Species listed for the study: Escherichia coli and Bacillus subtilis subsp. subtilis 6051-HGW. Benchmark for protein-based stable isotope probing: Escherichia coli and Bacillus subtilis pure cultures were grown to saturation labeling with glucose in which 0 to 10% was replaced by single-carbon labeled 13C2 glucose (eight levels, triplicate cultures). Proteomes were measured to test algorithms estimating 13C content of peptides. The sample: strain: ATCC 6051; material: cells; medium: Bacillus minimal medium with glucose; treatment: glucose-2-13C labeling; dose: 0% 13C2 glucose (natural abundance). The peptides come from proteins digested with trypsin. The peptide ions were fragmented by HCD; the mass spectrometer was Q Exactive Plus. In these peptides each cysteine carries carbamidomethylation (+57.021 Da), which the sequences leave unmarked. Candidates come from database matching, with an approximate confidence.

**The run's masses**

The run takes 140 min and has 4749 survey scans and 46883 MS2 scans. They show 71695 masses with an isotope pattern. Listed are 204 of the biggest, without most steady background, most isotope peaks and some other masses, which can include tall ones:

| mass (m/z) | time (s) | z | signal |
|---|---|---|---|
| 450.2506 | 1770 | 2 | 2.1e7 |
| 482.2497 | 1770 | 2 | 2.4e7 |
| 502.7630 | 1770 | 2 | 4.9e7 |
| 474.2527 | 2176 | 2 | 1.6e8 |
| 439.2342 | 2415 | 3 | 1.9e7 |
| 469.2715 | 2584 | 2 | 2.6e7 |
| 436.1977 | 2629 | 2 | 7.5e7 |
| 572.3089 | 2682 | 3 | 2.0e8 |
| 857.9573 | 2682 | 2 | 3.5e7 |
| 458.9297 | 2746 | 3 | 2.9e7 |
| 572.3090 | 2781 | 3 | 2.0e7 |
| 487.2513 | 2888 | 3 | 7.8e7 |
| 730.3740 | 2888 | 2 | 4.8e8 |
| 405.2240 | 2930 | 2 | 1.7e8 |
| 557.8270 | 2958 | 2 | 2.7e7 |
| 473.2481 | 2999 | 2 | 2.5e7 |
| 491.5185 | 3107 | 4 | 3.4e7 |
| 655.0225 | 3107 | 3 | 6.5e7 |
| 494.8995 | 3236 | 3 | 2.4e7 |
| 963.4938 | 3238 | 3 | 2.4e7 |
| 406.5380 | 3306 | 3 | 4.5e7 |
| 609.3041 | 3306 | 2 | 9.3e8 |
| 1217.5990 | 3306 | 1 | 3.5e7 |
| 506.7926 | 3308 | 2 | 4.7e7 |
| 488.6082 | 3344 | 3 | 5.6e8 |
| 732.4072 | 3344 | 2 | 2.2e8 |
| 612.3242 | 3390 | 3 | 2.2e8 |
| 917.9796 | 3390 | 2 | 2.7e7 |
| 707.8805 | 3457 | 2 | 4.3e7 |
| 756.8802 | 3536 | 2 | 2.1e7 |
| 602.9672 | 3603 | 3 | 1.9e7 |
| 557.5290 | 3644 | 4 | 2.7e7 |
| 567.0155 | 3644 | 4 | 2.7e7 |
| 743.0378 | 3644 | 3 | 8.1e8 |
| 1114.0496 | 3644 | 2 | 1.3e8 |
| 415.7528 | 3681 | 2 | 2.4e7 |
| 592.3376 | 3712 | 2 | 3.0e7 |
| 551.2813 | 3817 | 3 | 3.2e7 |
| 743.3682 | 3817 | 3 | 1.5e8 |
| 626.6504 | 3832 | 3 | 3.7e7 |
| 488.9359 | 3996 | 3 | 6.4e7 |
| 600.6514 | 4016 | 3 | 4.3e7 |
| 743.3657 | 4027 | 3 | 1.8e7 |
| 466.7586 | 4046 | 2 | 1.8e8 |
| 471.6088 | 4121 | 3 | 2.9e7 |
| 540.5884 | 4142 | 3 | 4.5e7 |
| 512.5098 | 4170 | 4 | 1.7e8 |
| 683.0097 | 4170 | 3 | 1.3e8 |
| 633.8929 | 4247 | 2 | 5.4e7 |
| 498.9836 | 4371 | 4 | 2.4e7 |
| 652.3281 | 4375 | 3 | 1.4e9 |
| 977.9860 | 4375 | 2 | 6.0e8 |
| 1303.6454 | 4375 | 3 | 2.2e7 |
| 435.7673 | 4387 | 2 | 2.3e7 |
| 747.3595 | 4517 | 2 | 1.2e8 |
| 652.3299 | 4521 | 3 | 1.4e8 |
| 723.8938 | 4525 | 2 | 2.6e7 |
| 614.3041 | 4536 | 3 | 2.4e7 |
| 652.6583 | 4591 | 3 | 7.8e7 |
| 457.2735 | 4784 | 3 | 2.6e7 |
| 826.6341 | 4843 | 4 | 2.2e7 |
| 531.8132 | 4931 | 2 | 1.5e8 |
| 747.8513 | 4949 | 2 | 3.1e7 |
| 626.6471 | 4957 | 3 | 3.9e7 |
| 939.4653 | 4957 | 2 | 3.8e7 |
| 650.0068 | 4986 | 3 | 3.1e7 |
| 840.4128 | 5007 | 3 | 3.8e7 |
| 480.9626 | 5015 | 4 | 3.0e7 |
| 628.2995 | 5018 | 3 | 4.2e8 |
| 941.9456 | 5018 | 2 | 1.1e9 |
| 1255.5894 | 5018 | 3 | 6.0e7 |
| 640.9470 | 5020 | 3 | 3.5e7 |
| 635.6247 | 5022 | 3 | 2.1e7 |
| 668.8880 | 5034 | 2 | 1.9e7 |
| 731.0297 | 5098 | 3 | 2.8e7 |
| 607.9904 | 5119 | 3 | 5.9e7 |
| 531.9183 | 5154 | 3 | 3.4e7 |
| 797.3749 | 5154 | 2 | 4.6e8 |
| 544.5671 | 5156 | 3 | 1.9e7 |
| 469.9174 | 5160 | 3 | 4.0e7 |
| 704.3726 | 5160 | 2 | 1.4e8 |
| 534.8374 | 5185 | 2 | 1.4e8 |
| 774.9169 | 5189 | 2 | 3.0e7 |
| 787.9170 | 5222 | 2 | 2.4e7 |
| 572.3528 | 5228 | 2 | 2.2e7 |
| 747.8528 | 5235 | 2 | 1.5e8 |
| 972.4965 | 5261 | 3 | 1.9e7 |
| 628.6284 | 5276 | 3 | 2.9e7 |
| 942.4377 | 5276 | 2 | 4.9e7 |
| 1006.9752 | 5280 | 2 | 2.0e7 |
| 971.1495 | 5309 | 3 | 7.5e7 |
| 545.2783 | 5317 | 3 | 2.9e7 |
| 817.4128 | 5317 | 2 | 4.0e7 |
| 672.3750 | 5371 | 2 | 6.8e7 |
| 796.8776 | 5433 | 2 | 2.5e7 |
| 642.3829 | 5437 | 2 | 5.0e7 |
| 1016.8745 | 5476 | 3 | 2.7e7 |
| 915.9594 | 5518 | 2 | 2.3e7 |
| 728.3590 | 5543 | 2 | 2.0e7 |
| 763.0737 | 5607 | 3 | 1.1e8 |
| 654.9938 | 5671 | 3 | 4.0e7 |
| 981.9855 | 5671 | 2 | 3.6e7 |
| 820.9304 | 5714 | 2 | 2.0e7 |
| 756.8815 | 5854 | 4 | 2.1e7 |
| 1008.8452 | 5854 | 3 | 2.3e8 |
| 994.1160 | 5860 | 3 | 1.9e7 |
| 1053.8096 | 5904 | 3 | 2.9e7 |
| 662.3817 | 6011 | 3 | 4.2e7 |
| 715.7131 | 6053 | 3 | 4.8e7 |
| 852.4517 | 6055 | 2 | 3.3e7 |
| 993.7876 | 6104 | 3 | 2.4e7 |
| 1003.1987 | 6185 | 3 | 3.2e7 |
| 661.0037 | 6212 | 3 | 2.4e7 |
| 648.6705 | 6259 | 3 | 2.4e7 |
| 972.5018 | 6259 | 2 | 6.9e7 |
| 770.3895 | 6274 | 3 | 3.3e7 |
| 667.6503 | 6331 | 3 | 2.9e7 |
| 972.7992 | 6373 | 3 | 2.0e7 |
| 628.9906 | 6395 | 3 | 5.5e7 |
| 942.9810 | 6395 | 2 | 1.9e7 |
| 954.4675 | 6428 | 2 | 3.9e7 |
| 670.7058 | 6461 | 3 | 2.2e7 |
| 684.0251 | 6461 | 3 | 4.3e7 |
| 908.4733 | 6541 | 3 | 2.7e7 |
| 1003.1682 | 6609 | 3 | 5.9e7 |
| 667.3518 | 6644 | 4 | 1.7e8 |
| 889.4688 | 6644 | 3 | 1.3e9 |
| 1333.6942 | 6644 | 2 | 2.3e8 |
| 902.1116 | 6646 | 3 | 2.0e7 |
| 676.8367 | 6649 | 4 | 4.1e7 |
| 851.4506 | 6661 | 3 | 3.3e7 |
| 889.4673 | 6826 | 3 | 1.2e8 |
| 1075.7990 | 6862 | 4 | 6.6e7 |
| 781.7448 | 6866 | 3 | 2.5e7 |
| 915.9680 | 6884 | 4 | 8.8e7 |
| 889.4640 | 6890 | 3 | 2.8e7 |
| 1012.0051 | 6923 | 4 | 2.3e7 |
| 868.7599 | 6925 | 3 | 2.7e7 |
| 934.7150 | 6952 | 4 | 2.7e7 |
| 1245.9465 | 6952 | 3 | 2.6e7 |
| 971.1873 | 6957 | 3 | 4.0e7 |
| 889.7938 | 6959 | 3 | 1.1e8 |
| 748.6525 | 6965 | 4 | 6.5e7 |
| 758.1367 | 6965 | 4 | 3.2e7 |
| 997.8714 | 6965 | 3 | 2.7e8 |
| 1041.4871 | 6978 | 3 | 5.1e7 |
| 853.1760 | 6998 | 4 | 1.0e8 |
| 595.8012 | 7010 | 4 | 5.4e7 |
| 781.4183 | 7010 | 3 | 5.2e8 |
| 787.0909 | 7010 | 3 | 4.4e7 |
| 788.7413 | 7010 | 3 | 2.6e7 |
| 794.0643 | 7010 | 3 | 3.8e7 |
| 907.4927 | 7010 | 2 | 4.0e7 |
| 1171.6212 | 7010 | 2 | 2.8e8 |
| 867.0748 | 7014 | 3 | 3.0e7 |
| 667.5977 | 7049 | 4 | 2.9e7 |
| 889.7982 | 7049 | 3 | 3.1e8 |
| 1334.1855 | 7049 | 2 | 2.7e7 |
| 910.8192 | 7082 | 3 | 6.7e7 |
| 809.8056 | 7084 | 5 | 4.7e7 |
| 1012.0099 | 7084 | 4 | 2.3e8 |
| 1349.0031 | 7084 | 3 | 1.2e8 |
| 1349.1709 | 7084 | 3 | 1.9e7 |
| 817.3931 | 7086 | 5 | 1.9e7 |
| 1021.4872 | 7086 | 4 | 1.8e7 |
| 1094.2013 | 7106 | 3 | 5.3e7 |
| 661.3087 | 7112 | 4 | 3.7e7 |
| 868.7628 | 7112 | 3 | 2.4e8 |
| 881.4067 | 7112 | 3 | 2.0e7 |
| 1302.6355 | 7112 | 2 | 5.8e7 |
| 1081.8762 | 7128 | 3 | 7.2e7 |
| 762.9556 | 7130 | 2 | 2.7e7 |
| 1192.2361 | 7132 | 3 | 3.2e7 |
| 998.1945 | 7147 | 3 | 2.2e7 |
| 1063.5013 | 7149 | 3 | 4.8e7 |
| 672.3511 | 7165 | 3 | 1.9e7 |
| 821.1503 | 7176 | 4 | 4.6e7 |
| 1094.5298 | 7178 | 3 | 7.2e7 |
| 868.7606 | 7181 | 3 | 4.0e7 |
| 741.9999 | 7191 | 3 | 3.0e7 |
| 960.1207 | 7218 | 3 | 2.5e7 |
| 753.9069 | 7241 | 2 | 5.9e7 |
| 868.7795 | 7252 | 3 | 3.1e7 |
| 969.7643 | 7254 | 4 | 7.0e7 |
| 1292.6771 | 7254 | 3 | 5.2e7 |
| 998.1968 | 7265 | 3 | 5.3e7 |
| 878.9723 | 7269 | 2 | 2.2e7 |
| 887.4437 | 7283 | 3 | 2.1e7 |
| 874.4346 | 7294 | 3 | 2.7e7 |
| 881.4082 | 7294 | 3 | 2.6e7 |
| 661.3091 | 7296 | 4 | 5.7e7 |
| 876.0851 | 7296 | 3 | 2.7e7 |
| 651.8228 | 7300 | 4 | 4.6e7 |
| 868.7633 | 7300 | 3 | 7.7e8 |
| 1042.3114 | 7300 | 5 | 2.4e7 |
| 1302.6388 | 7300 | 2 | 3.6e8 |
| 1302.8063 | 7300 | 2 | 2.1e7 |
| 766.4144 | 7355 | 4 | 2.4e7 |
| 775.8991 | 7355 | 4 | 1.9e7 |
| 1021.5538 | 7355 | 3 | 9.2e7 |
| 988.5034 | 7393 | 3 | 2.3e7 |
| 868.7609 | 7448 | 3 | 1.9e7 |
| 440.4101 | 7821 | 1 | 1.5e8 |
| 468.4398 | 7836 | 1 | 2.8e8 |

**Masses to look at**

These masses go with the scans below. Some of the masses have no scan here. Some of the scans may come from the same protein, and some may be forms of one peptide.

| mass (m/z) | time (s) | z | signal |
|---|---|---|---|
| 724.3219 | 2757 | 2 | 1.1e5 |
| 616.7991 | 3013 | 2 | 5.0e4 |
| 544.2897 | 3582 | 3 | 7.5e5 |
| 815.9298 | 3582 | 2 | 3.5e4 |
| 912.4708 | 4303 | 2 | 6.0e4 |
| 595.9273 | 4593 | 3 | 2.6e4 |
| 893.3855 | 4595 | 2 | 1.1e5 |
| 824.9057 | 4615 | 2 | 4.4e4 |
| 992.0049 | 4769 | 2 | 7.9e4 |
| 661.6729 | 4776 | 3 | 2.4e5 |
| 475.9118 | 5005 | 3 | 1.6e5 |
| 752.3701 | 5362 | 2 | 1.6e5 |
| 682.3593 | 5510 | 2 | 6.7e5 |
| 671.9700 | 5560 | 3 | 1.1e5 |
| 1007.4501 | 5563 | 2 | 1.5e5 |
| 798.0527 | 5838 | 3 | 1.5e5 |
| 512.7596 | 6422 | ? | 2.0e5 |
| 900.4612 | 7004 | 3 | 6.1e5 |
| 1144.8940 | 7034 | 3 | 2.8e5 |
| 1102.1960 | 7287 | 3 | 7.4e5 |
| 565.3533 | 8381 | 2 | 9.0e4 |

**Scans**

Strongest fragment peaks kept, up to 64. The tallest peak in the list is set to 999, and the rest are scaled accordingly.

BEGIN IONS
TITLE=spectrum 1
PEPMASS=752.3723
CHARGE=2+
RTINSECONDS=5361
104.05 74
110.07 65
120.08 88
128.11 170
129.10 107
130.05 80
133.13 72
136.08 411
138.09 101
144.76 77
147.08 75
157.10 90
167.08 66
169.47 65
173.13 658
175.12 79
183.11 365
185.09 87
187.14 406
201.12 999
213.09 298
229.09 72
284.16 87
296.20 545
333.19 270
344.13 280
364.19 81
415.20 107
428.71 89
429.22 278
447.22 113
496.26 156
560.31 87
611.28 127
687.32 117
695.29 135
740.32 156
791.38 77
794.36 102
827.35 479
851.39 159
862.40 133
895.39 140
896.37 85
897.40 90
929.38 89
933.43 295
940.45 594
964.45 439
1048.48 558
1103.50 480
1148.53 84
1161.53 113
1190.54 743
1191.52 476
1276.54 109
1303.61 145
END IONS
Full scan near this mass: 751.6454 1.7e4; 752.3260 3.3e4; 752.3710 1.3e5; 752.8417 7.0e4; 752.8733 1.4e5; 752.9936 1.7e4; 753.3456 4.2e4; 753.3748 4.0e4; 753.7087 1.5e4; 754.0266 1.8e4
ID: VTISYLSEDYWK 0.99
Protein: Gamma-DL-glutamyl hydrolase (pgdS, P96740)
Matched peaks: 333.19 is y2, 496.26 is y3, 611.28 is y4, 740.32 is y5, 827.35 is y6, 940.45 is y7, 1103.50 is y8, 1190.54 is y9, 1303.61 is y10, 201.12 is b2, 129.10 is y1-H2O, 183.11 is b2-H2O, 296.20 is b3-H2O, 173.13 is a2, 364.19 is int. ISY, 136.08 is immonium Y

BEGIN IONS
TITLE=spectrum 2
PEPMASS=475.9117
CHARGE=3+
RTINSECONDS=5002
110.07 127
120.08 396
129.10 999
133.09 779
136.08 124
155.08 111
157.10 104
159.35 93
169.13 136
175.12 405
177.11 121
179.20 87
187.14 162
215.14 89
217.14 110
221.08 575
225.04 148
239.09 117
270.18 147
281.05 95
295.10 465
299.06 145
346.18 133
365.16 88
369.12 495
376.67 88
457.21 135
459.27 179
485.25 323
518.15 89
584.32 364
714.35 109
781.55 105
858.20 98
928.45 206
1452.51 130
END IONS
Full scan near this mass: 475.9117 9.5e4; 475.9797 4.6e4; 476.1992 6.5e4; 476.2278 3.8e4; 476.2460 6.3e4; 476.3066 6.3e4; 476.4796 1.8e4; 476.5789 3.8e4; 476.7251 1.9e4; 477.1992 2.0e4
ID: GVIMPGTGEVYFR 0.99
Protein: Oligopeptide-binding protein OppA (oppA, P24141)
Matched peaks: 175.12 is y1, 485.25 is y3, 584.32 is y4, 928.45 is y8, 157.10 is b2, 270.18 is b3, 129.10 is a2, 120.08 is immonium F, 136.08 is immonium Y

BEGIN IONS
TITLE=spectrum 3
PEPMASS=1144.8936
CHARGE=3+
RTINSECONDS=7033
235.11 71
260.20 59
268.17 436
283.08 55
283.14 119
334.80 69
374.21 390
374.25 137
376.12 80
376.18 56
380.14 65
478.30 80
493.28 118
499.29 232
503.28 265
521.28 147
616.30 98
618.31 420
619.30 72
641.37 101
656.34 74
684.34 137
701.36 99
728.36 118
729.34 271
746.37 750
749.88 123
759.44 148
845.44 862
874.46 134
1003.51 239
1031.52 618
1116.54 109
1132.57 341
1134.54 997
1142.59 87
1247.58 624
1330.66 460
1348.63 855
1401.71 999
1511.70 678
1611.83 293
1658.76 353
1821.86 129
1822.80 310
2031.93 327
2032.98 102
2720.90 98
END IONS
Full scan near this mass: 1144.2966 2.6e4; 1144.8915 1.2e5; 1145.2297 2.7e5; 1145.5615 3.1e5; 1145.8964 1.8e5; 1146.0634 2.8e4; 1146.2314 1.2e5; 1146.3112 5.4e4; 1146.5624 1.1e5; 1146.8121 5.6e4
ID: KAEGIFIDEMPVAPIYFYTDTWVQDENLK 0.99
Protein: Oligopeptide-binding protein OppA (oppA, P24141)
Matched peaks: 260.20 is y2, 374.25 is y3, 503.28 is y4, 618.31 is y5, 746.37 is y6, 845.44 is y7, 1031.52 is y8, 1132.57 is y9, 1247.58 is y10, 1348.63 is y11, 1511.70 is y12, 1658.76 is y13, 1821.86 is y14, 2031.93 is y16, 499.29 is b5, 759.44 is b7, 874.46 is b8, 1003.51 is b9, 1134.54 is b10, 616.30 is b11++, 1330.66 is b12, 1401.71 is b13, 701.36 is b13++, 749.88 is b14++, 1611.83 is b15, 728.36 is y6-H2O, 729.34 is y6-NH3, 1116.54 is b10-H2O, 268.17 is int. PVA, 374.21 is int. PIY, 376.12 is int. DEM, 376.18 is int. FID, 380.14 is int. YTD, 478.30 is int. PVAPI, 521.28 is int. PIYF, 641.37 is int. PVAPIY, 684.34 is int. PIYFY

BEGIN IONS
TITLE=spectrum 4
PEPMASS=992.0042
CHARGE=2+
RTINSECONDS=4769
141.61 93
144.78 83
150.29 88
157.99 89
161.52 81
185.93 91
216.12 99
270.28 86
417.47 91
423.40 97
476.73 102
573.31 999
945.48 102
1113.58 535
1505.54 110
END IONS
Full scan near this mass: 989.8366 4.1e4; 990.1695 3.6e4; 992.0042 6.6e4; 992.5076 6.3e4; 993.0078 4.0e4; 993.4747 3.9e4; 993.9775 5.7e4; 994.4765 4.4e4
ID: NVTQGEQIPAMAAVPPTMK 0.60; anything else 0.40
Protein: a variant or close relative of Oligopeptide-binding protein OppA (oppA, P24141), if the peptide is right
Matched peaks: 573.31 is y5, 945.48 is y9, 1113.58 is y11

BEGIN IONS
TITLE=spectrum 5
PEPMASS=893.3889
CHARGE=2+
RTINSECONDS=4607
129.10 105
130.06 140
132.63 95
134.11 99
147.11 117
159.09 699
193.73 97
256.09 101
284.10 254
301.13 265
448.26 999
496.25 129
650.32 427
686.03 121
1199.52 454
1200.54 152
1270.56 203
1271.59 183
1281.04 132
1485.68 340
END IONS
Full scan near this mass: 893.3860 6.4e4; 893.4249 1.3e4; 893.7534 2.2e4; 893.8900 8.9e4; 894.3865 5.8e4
ID: WNTNAGDDYVSN[+0.9840]GPFK 0.90
Protein: Oligopeptide-binding protein OppA (oppA, P24141)
Matched peaks: 147.11 is y1, 448.26 is y4, 650.32 is y6, 1199.52 is y11, 1270.56 is y12, 301.13 is b2, 129.10 is y1-H2O, 284.10 is b2-NH3, 159.09 is immonium W

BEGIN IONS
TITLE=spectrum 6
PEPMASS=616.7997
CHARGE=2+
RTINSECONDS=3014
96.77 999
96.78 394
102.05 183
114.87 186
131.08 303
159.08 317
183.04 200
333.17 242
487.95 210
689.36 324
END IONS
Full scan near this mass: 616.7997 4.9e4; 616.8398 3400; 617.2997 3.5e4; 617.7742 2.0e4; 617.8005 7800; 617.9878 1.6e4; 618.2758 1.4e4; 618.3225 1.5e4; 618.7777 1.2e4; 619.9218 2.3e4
ID: SAEQQWAVGEK 0.90
Protein: Gamma-DL-glutamyl hydrolase (pgdS, P96740)
Matched peaks: 333.17 is y3, 689.36 is y6, 159.08 is b2, 131.08 is a2, 102.05 is immonium E

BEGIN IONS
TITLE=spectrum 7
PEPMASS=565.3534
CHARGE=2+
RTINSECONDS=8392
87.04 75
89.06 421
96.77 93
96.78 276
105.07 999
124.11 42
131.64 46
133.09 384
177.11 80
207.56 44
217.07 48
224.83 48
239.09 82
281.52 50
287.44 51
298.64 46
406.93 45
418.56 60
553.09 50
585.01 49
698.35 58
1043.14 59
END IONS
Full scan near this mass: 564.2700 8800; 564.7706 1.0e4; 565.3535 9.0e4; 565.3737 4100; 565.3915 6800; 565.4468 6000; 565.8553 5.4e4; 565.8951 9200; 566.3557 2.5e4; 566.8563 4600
ID: no reliable match

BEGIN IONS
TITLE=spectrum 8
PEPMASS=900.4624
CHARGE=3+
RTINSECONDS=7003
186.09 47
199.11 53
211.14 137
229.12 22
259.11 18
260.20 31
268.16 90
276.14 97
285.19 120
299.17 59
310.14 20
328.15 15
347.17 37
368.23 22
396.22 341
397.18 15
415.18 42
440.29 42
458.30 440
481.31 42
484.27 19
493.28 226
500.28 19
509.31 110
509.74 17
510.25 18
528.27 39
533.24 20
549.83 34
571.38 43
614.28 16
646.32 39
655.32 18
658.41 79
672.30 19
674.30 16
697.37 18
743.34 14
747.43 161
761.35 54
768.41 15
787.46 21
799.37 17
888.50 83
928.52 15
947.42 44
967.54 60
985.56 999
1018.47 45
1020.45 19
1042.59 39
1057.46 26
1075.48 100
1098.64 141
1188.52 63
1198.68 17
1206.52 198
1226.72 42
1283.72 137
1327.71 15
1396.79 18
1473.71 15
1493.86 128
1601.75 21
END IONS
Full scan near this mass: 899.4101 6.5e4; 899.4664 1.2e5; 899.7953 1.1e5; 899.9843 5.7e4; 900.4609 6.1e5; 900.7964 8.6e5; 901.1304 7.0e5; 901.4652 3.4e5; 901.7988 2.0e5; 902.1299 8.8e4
ID: FQAGELDWAGMPLGQLPTESLPTLK 0.99
Protein: Oligopeptide-binding protein OppA (oppA, P24141)
Matched peaks: 260.20 is y2, 458.30 is y4, 571.38 is y5, 658.41 is y6, 787.46 is y7, 888.50 is y8, 985.56 is y9, 493.28 is y9++, 1098.64 is y10, 549.83 is y10++, 1226.72 is y11, 1283.72 is y12, 1396.79 is y13, 1493.86 is y14, 747.43 is y14++, 276.14 is b2, 347.17 is b3, 533.24 is b5, 646.32 is b6, 761.35 is b7, 947.42 is b8, 1018.47 is b9, 1075.48 is b10, 1206.52 is b11, 1601.75 is b15, 440.29 is y4-H2O, 967.54 is y9-H2O, 484.27 is y9-H2O++, 259.11 is b2-NH3, 743.34 is b7-H2O, 1057.46 is b10-H2O, 1188.52 is b11-H2O, 186.09 is int. GQ, 199.11 is int. PT, 211.14 is int. PL, 229.12 is int. LD, 268.16 is int. PLG, 299.17 is int. LGQ, 310.14 is int. PTE-H2O, 328.15 is int. PTE, 396.22 is int. PLGQ, 415.18 is int. GELD, 509.31 is int. PLGQL, 528.27 is int. PTESL

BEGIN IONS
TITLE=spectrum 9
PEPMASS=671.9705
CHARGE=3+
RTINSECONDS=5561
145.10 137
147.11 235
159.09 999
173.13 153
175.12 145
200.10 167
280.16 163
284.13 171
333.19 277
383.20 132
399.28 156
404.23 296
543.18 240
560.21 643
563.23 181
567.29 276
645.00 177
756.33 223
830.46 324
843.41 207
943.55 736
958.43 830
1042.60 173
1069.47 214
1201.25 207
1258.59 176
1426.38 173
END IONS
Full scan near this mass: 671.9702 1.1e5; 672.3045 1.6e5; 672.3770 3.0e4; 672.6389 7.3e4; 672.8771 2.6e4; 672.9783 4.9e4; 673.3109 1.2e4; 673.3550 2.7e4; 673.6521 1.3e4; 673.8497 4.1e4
ID: WSNGDPVTAQDFEYAWK 0.99
Protein: Oligopeptide-binding protein OppA (oppA, P24141)
Matched peaks: 147.11 is y1, 333.19 is y2, 404.23 is y3, 567.29 is y4, 843.41 is y6, 958.43 is y7, 1258.59 is y10, 560.21 is b5, 756.33 is b7, 1069.47 is y8-NH3, 543.18 is b5-NH3, 200.10 is int. AQ, 159.09 is immonium W

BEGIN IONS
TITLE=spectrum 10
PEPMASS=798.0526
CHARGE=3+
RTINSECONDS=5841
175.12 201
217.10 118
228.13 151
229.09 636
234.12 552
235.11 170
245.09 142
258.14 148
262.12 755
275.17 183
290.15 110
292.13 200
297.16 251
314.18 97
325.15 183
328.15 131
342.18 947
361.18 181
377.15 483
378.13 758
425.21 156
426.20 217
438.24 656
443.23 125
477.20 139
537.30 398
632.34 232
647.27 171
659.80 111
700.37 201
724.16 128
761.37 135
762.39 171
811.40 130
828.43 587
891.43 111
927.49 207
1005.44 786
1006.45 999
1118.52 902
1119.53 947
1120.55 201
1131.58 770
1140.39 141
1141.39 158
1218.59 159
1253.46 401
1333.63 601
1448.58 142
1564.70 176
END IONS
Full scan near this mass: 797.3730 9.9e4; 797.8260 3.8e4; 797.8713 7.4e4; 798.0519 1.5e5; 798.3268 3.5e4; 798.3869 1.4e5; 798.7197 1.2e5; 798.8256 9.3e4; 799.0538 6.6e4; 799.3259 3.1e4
ID: QGGVTPETGFDTAGFVQYVYQK 0.90
Protein: Gamma-DL-glutamyl hydrolase (pgdS, P96740)
Matched peaks: 275.17 is y2, 438.24 is y3, 537.30 is y4, 700.37 is y5, 828.43 is y6, 927.49 is y7, 1131.58 is y9, 342.18 is b4, 443.23 is b5, 258.14 is y2-NH3, 811.40 is y6-NH3, 325.15 is b4-NH3, 425.21 is b5-H2O, 426.20 is b5-NH3, 314.18 is a4, 328.15 is int. TPE, 647.27 is int. PETGFD
Further peaks fit a co-eluting peptide: NFDVLDEETGLADR/2 at m/z 797.37, with 175.12 is y1, 262.12 is b2, 290.15 is y2, 361.18 is y3, 377.15 is b3, 632.34 is y6, 761.37 is y7, 1005.44 is y9

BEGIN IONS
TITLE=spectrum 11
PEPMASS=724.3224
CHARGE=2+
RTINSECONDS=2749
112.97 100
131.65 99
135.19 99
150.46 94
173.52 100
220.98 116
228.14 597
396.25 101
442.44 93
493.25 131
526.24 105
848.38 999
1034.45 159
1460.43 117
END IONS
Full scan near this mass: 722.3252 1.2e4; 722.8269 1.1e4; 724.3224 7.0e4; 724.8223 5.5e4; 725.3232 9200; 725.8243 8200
ID: INADGEPEEGMASK 0.90
Protein: Oligopeptide-binding protein OppA (oppA, P24141)
Matched peaks: 493.25 is y5, 848.38 is y8, 1034.45 is y10, 228.14 is b2

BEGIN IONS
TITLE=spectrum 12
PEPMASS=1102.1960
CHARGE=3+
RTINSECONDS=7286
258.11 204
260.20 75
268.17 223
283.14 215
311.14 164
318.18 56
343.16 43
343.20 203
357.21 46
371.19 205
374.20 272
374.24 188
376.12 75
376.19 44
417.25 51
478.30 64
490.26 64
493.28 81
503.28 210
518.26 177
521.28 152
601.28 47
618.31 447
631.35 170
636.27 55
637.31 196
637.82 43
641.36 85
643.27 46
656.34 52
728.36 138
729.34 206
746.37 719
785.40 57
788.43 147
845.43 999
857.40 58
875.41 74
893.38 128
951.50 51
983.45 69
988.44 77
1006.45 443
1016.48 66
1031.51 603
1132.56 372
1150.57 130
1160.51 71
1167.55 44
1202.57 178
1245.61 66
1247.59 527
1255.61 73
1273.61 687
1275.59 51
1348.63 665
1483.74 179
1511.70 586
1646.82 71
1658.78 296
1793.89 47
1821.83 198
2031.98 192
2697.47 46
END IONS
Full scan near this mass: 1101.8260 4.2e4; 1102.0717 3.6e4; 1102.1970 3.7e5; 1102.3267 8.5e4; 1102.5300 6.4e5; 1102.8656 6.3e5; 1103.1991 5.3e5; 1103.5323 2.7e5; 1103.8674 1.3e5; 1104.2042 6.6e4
Compared with scan 3, the neutral mass is about 128.09 Da lighter. Shared peaks include that scan's y8, y9, y10, y11, y12, y13, y14 and y16. Shifted by that mass: scan 3's b5 to 371.19 (b4 here), b7 to 631.35 (b6 here), b8 to 746.37 (b7 here), b9 to 875.41 (b8 here), b10 to 1006.45 (b9 here).
ID: AEGIFIDEMPVAPIYFYTDTWVQDENLK 0.99
Protein: Oligopeptide-binding protein OppA (oppA, P24141)
Matched peaks: 260.20 is y2, 374.24 is y3, 503.28 is y4, 618.31 is y5, 845.43 is y7, 1031.51 is y8, 1132.56 is y9, 1247.59 is y10, 1348.63 is y11, 1511.70 is y12, 1658.78 is y13, 1821.83 is y14, 2031.98 is y16, 1016.48 is y16++, 258.11 is b3, 371.19 is b4, 518.26 is b5, 631.35 is b6, 746.37 is b7, 875.41 is b8, 1006.45 is b9, 1202.57 is b11, 1273.61 is b12, 1483.74 is b14, 1646.82 is b15, 1793.89 is b16, 357.21 is y3-NH3, 601.28 is y5-NH3, 729.34 is y6-NH3, 728.36 is b7-H2O, 857.40 is b8-H2O, 988.44 is b9-H2O, 1255.61 is b12-H2O, 343.20 is a4, 490.26 is a5, 268.17 is int. PVA, 283.14 is int. YF-CO, 311.14 is int. YF, 318.18 is int. GIF, 343.16 is int. VQD, 376.12 is int. DEM, 376.19 is int. FID, 478.30 is int. PVAPI, 521.28 is int. PIYF, 641.36 is int. PVAPIY

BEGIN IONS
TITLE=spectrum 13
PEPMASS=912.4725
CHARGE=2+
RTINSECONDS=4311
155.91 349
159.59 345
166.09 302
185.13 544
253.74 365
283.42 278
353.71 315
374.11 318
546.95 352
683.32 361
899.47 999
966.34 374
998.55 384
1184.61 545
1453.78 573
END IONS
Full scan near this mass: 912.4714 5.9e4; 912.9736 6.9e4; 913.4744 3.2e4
ID: IAADPATADVPVVQEAEK 0.90
Protein: Gamma-DL-glutamyl hydrolase (pgdS, P96740)
Matched peaks: 899.47 is y8, 998.55 is y9, 1184.61 is y11, 1453.78 is y14, 185.13 is b2

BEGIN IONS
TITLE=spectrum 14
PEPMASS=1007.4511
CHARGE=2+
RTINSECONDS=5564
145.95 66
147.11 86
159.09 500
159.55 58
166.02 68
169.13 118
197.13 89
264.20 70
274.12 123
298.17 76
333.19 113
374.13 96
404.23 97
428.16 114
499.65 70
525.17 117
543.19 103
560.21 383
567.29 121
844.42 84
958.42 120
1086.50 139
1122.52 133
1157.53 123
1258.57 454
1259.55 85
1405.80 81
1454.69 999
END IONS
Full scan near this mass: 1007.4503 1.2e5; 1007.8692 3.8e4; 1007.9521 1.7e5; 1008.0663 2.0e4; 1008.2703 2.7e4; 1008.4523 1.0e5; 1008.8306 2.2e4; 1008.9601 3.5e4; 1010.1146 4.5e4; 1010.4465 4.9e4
The same neutral mass as scan 9, in a different charge state and at about the same time. Shared peaks include that scan's b5, y1, y2, y3, y4, y7 and y10.
ID: WSNGDPVTAQDFEYAWK 0.99
Protein: Oligopeptide-binding protein OppA (oppA, P24141)
Matched peaks: 147.11 is y1, 333.19 is y2, 404.23 is y3, 567.29 is y4, 958.42 is y7, 1086.50 is y8, 1157.53 is y9, 1258.57 is y10, 1454.69 is y12, 274.12 is b2, 560.21 is b5, 428.16 is b4-NH3, 543.19 is b5-NH3, 169.13 is int. PV-CO, 197.13 is int. PV, 298.17 is int. PVT, 374.13 is int. SNGD, 159.09 is immonium W

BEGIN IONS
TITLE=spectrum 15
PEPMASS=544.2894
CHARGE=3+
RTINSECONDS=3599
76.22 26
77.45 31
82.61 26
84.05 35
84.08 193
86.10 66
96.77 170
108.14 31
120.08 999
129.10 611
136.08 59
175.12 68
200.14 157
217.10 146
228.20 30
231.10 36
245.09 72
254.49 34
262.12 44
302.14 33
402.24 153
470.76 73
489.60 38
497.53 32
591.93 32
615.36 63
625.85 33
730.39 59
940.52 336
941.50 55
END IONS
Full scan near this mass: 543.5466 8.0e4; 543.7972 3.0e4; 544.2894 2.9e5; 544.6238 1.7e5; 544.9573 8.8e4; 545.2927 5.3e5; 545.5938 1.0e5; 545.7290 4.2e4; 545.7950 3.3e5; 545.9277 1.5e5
ID: FNTEAKPLDNVNIR 0.90
Protein: Oligopeptide-binding protein OppA (oppA, P24141)
Matched peaks: 175.12 is y1, 402.24 is y3, 615.36 is y5, 730.39 is y6, 940.52 is y8, 470.76 is y8++, 262.12 is b2, 245.09 is b2-NH3, 200.14 is int. AK, 231.10 is int. TE, 302.14 is int. TEA, 84.05 is immonium E-H2O, 84.08 is immonium K-NH3, 86.10 is immonium L/I, 120.08 is immonium F

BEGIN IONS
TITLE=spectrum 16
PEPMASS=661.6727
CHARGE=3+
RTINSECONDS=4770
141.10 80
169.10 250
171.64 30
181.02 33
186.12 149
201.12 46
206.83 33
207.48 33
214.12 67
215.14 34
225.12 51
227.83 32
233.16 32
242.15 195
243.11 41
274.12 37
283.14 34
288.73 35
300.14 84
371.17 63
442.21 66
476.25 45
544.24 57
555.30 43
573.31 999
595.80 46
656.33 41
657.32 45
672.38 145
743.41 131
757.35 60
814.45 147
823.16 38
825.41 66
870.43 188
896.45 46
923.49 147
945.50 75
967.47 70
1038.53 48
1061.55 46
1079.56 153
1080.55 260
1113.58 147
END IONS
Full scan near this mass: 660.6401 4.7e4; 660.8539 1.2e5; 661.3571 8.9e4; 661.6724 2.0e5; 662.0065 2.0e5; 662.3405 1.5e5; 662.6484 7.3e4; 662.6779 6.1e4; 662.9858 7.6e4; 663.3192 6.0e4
ID: NVTQGEQIPAMAAVPPTMK 0.99
Protein: a variant or close relative of Oligopeptide-binding protein OppA (oppA, P24141)
Matched peaks: 476.25 is y4, 573.31 is y5, 672.38 is y6, 743.41 is y7, 814.45 is y8, 945.50 is y9, 1113.58 is y11, 214.12 is b2, 757.35 is b7, 870.43 is b8, 967.47 is b9, 1038.53 is b10, 555.30 is y5-H2O, 186.12 is a2, 141.10 is int. PA-CO, 169.10 is int. PA, 201.12 is int. VT, 242.15 is int. QI, 274.12 is int. AMA, 300.14 is int. PAM, 371.17 is int. PAMA, 442.21 is int. PAMAA

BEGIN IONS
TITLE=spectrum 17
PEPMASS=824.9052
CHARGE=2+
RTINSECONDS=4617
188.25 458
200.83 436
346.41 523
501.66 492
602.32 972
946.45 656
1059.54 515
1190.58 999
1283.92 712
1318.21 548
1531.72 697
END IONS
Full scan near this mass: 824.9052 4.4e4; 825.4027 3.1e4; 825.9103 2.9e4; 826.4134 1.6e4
ID: IDMVMINNNNTELK 0.60; anything else 0.40
Protein: Oligopeptide-binding protein OppA (oppA, P24141), if the peptide is right
Matched peaks: 946.45 is y8, 1059.54 is y9, 1190.58 is y10

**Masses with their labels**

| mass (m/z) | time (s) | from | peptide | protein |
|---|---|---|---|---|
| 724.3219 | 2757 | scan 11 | INADGEPEEGMASK | oppA |
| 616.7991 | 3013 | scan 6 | SAEQQWAVGEK | pgdS |
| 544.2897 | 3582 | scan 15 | FNTEAKPLDNVNIR | oppA |
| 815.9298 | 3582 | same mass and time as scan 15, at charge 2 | FNTEAKPLDNVNIR | oppA |
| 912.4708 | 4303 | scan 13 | IAADPATADVPVVQEAEK | pgdS |
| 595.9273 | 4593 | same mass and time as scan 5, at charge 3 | WNTNAGDDYVSN[+0.9840]GPFK | oppA |
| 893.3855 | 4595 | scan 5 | WNTNAGDDYVSN[+0.9840]GPFK | oppA |
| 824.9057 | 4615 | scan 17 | IDMVMINNNNTELK (uncertain) | oppA, if the peptide is right |
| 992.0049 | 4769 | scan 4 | NVTQGEQIPAMAAVPPTMK (uncertain) | a variant or close relative of oppA, if the peptide is right |
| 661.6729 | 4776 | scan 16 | NVTQGEQIPAMAAVPPTMK | a variant or close relative of oppA |
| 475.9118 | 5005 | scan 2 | GVIMPGTGEVYFR | oppA |
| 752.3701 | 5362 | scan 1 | VTISYLSEDYWK | pgdS |
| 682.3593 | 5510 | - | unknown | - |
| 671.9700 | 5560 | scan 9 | WSNGDPVTAQDFEYAWK | oppA |
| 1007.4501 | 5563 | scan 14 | WSNGDPVTAQDFEYAWK | oppA |
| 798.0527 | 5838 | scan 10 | QGGVTPETGFDTAGFVQYVYQK | pgdS |
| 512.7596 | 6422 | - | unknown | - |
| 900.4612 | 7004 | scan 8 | FQAGELDWAGMPLGQLPTESLPTLK | oppA |
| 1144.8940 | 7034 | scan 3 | KAEGIFIDEMPVAPIYFYTDTWVQDENLK | oppA |
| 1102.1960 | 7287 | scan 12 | AEGIFIDEMPVAPIYFYTDTWVQDENLK | oppA |
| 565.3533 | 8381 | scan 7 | unknown | - |

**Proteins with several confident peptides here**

- Scans 1, 6, 10 and 13: 4 peptides of Gamma-DL-glutamyl hydrolase (pgdS, P96740). These scans cover residues 158-175, 213-223, 266-277 and 312-333 of its 413 residues.
- Scans 2, 3, 5, 8, 9, 11, 12, 14, 15 and 16: 9 peptides of Oligopeptide-binding protein OppA (oppA, P24141) or of its close relatives. Scans 4 and 17 may belong here too.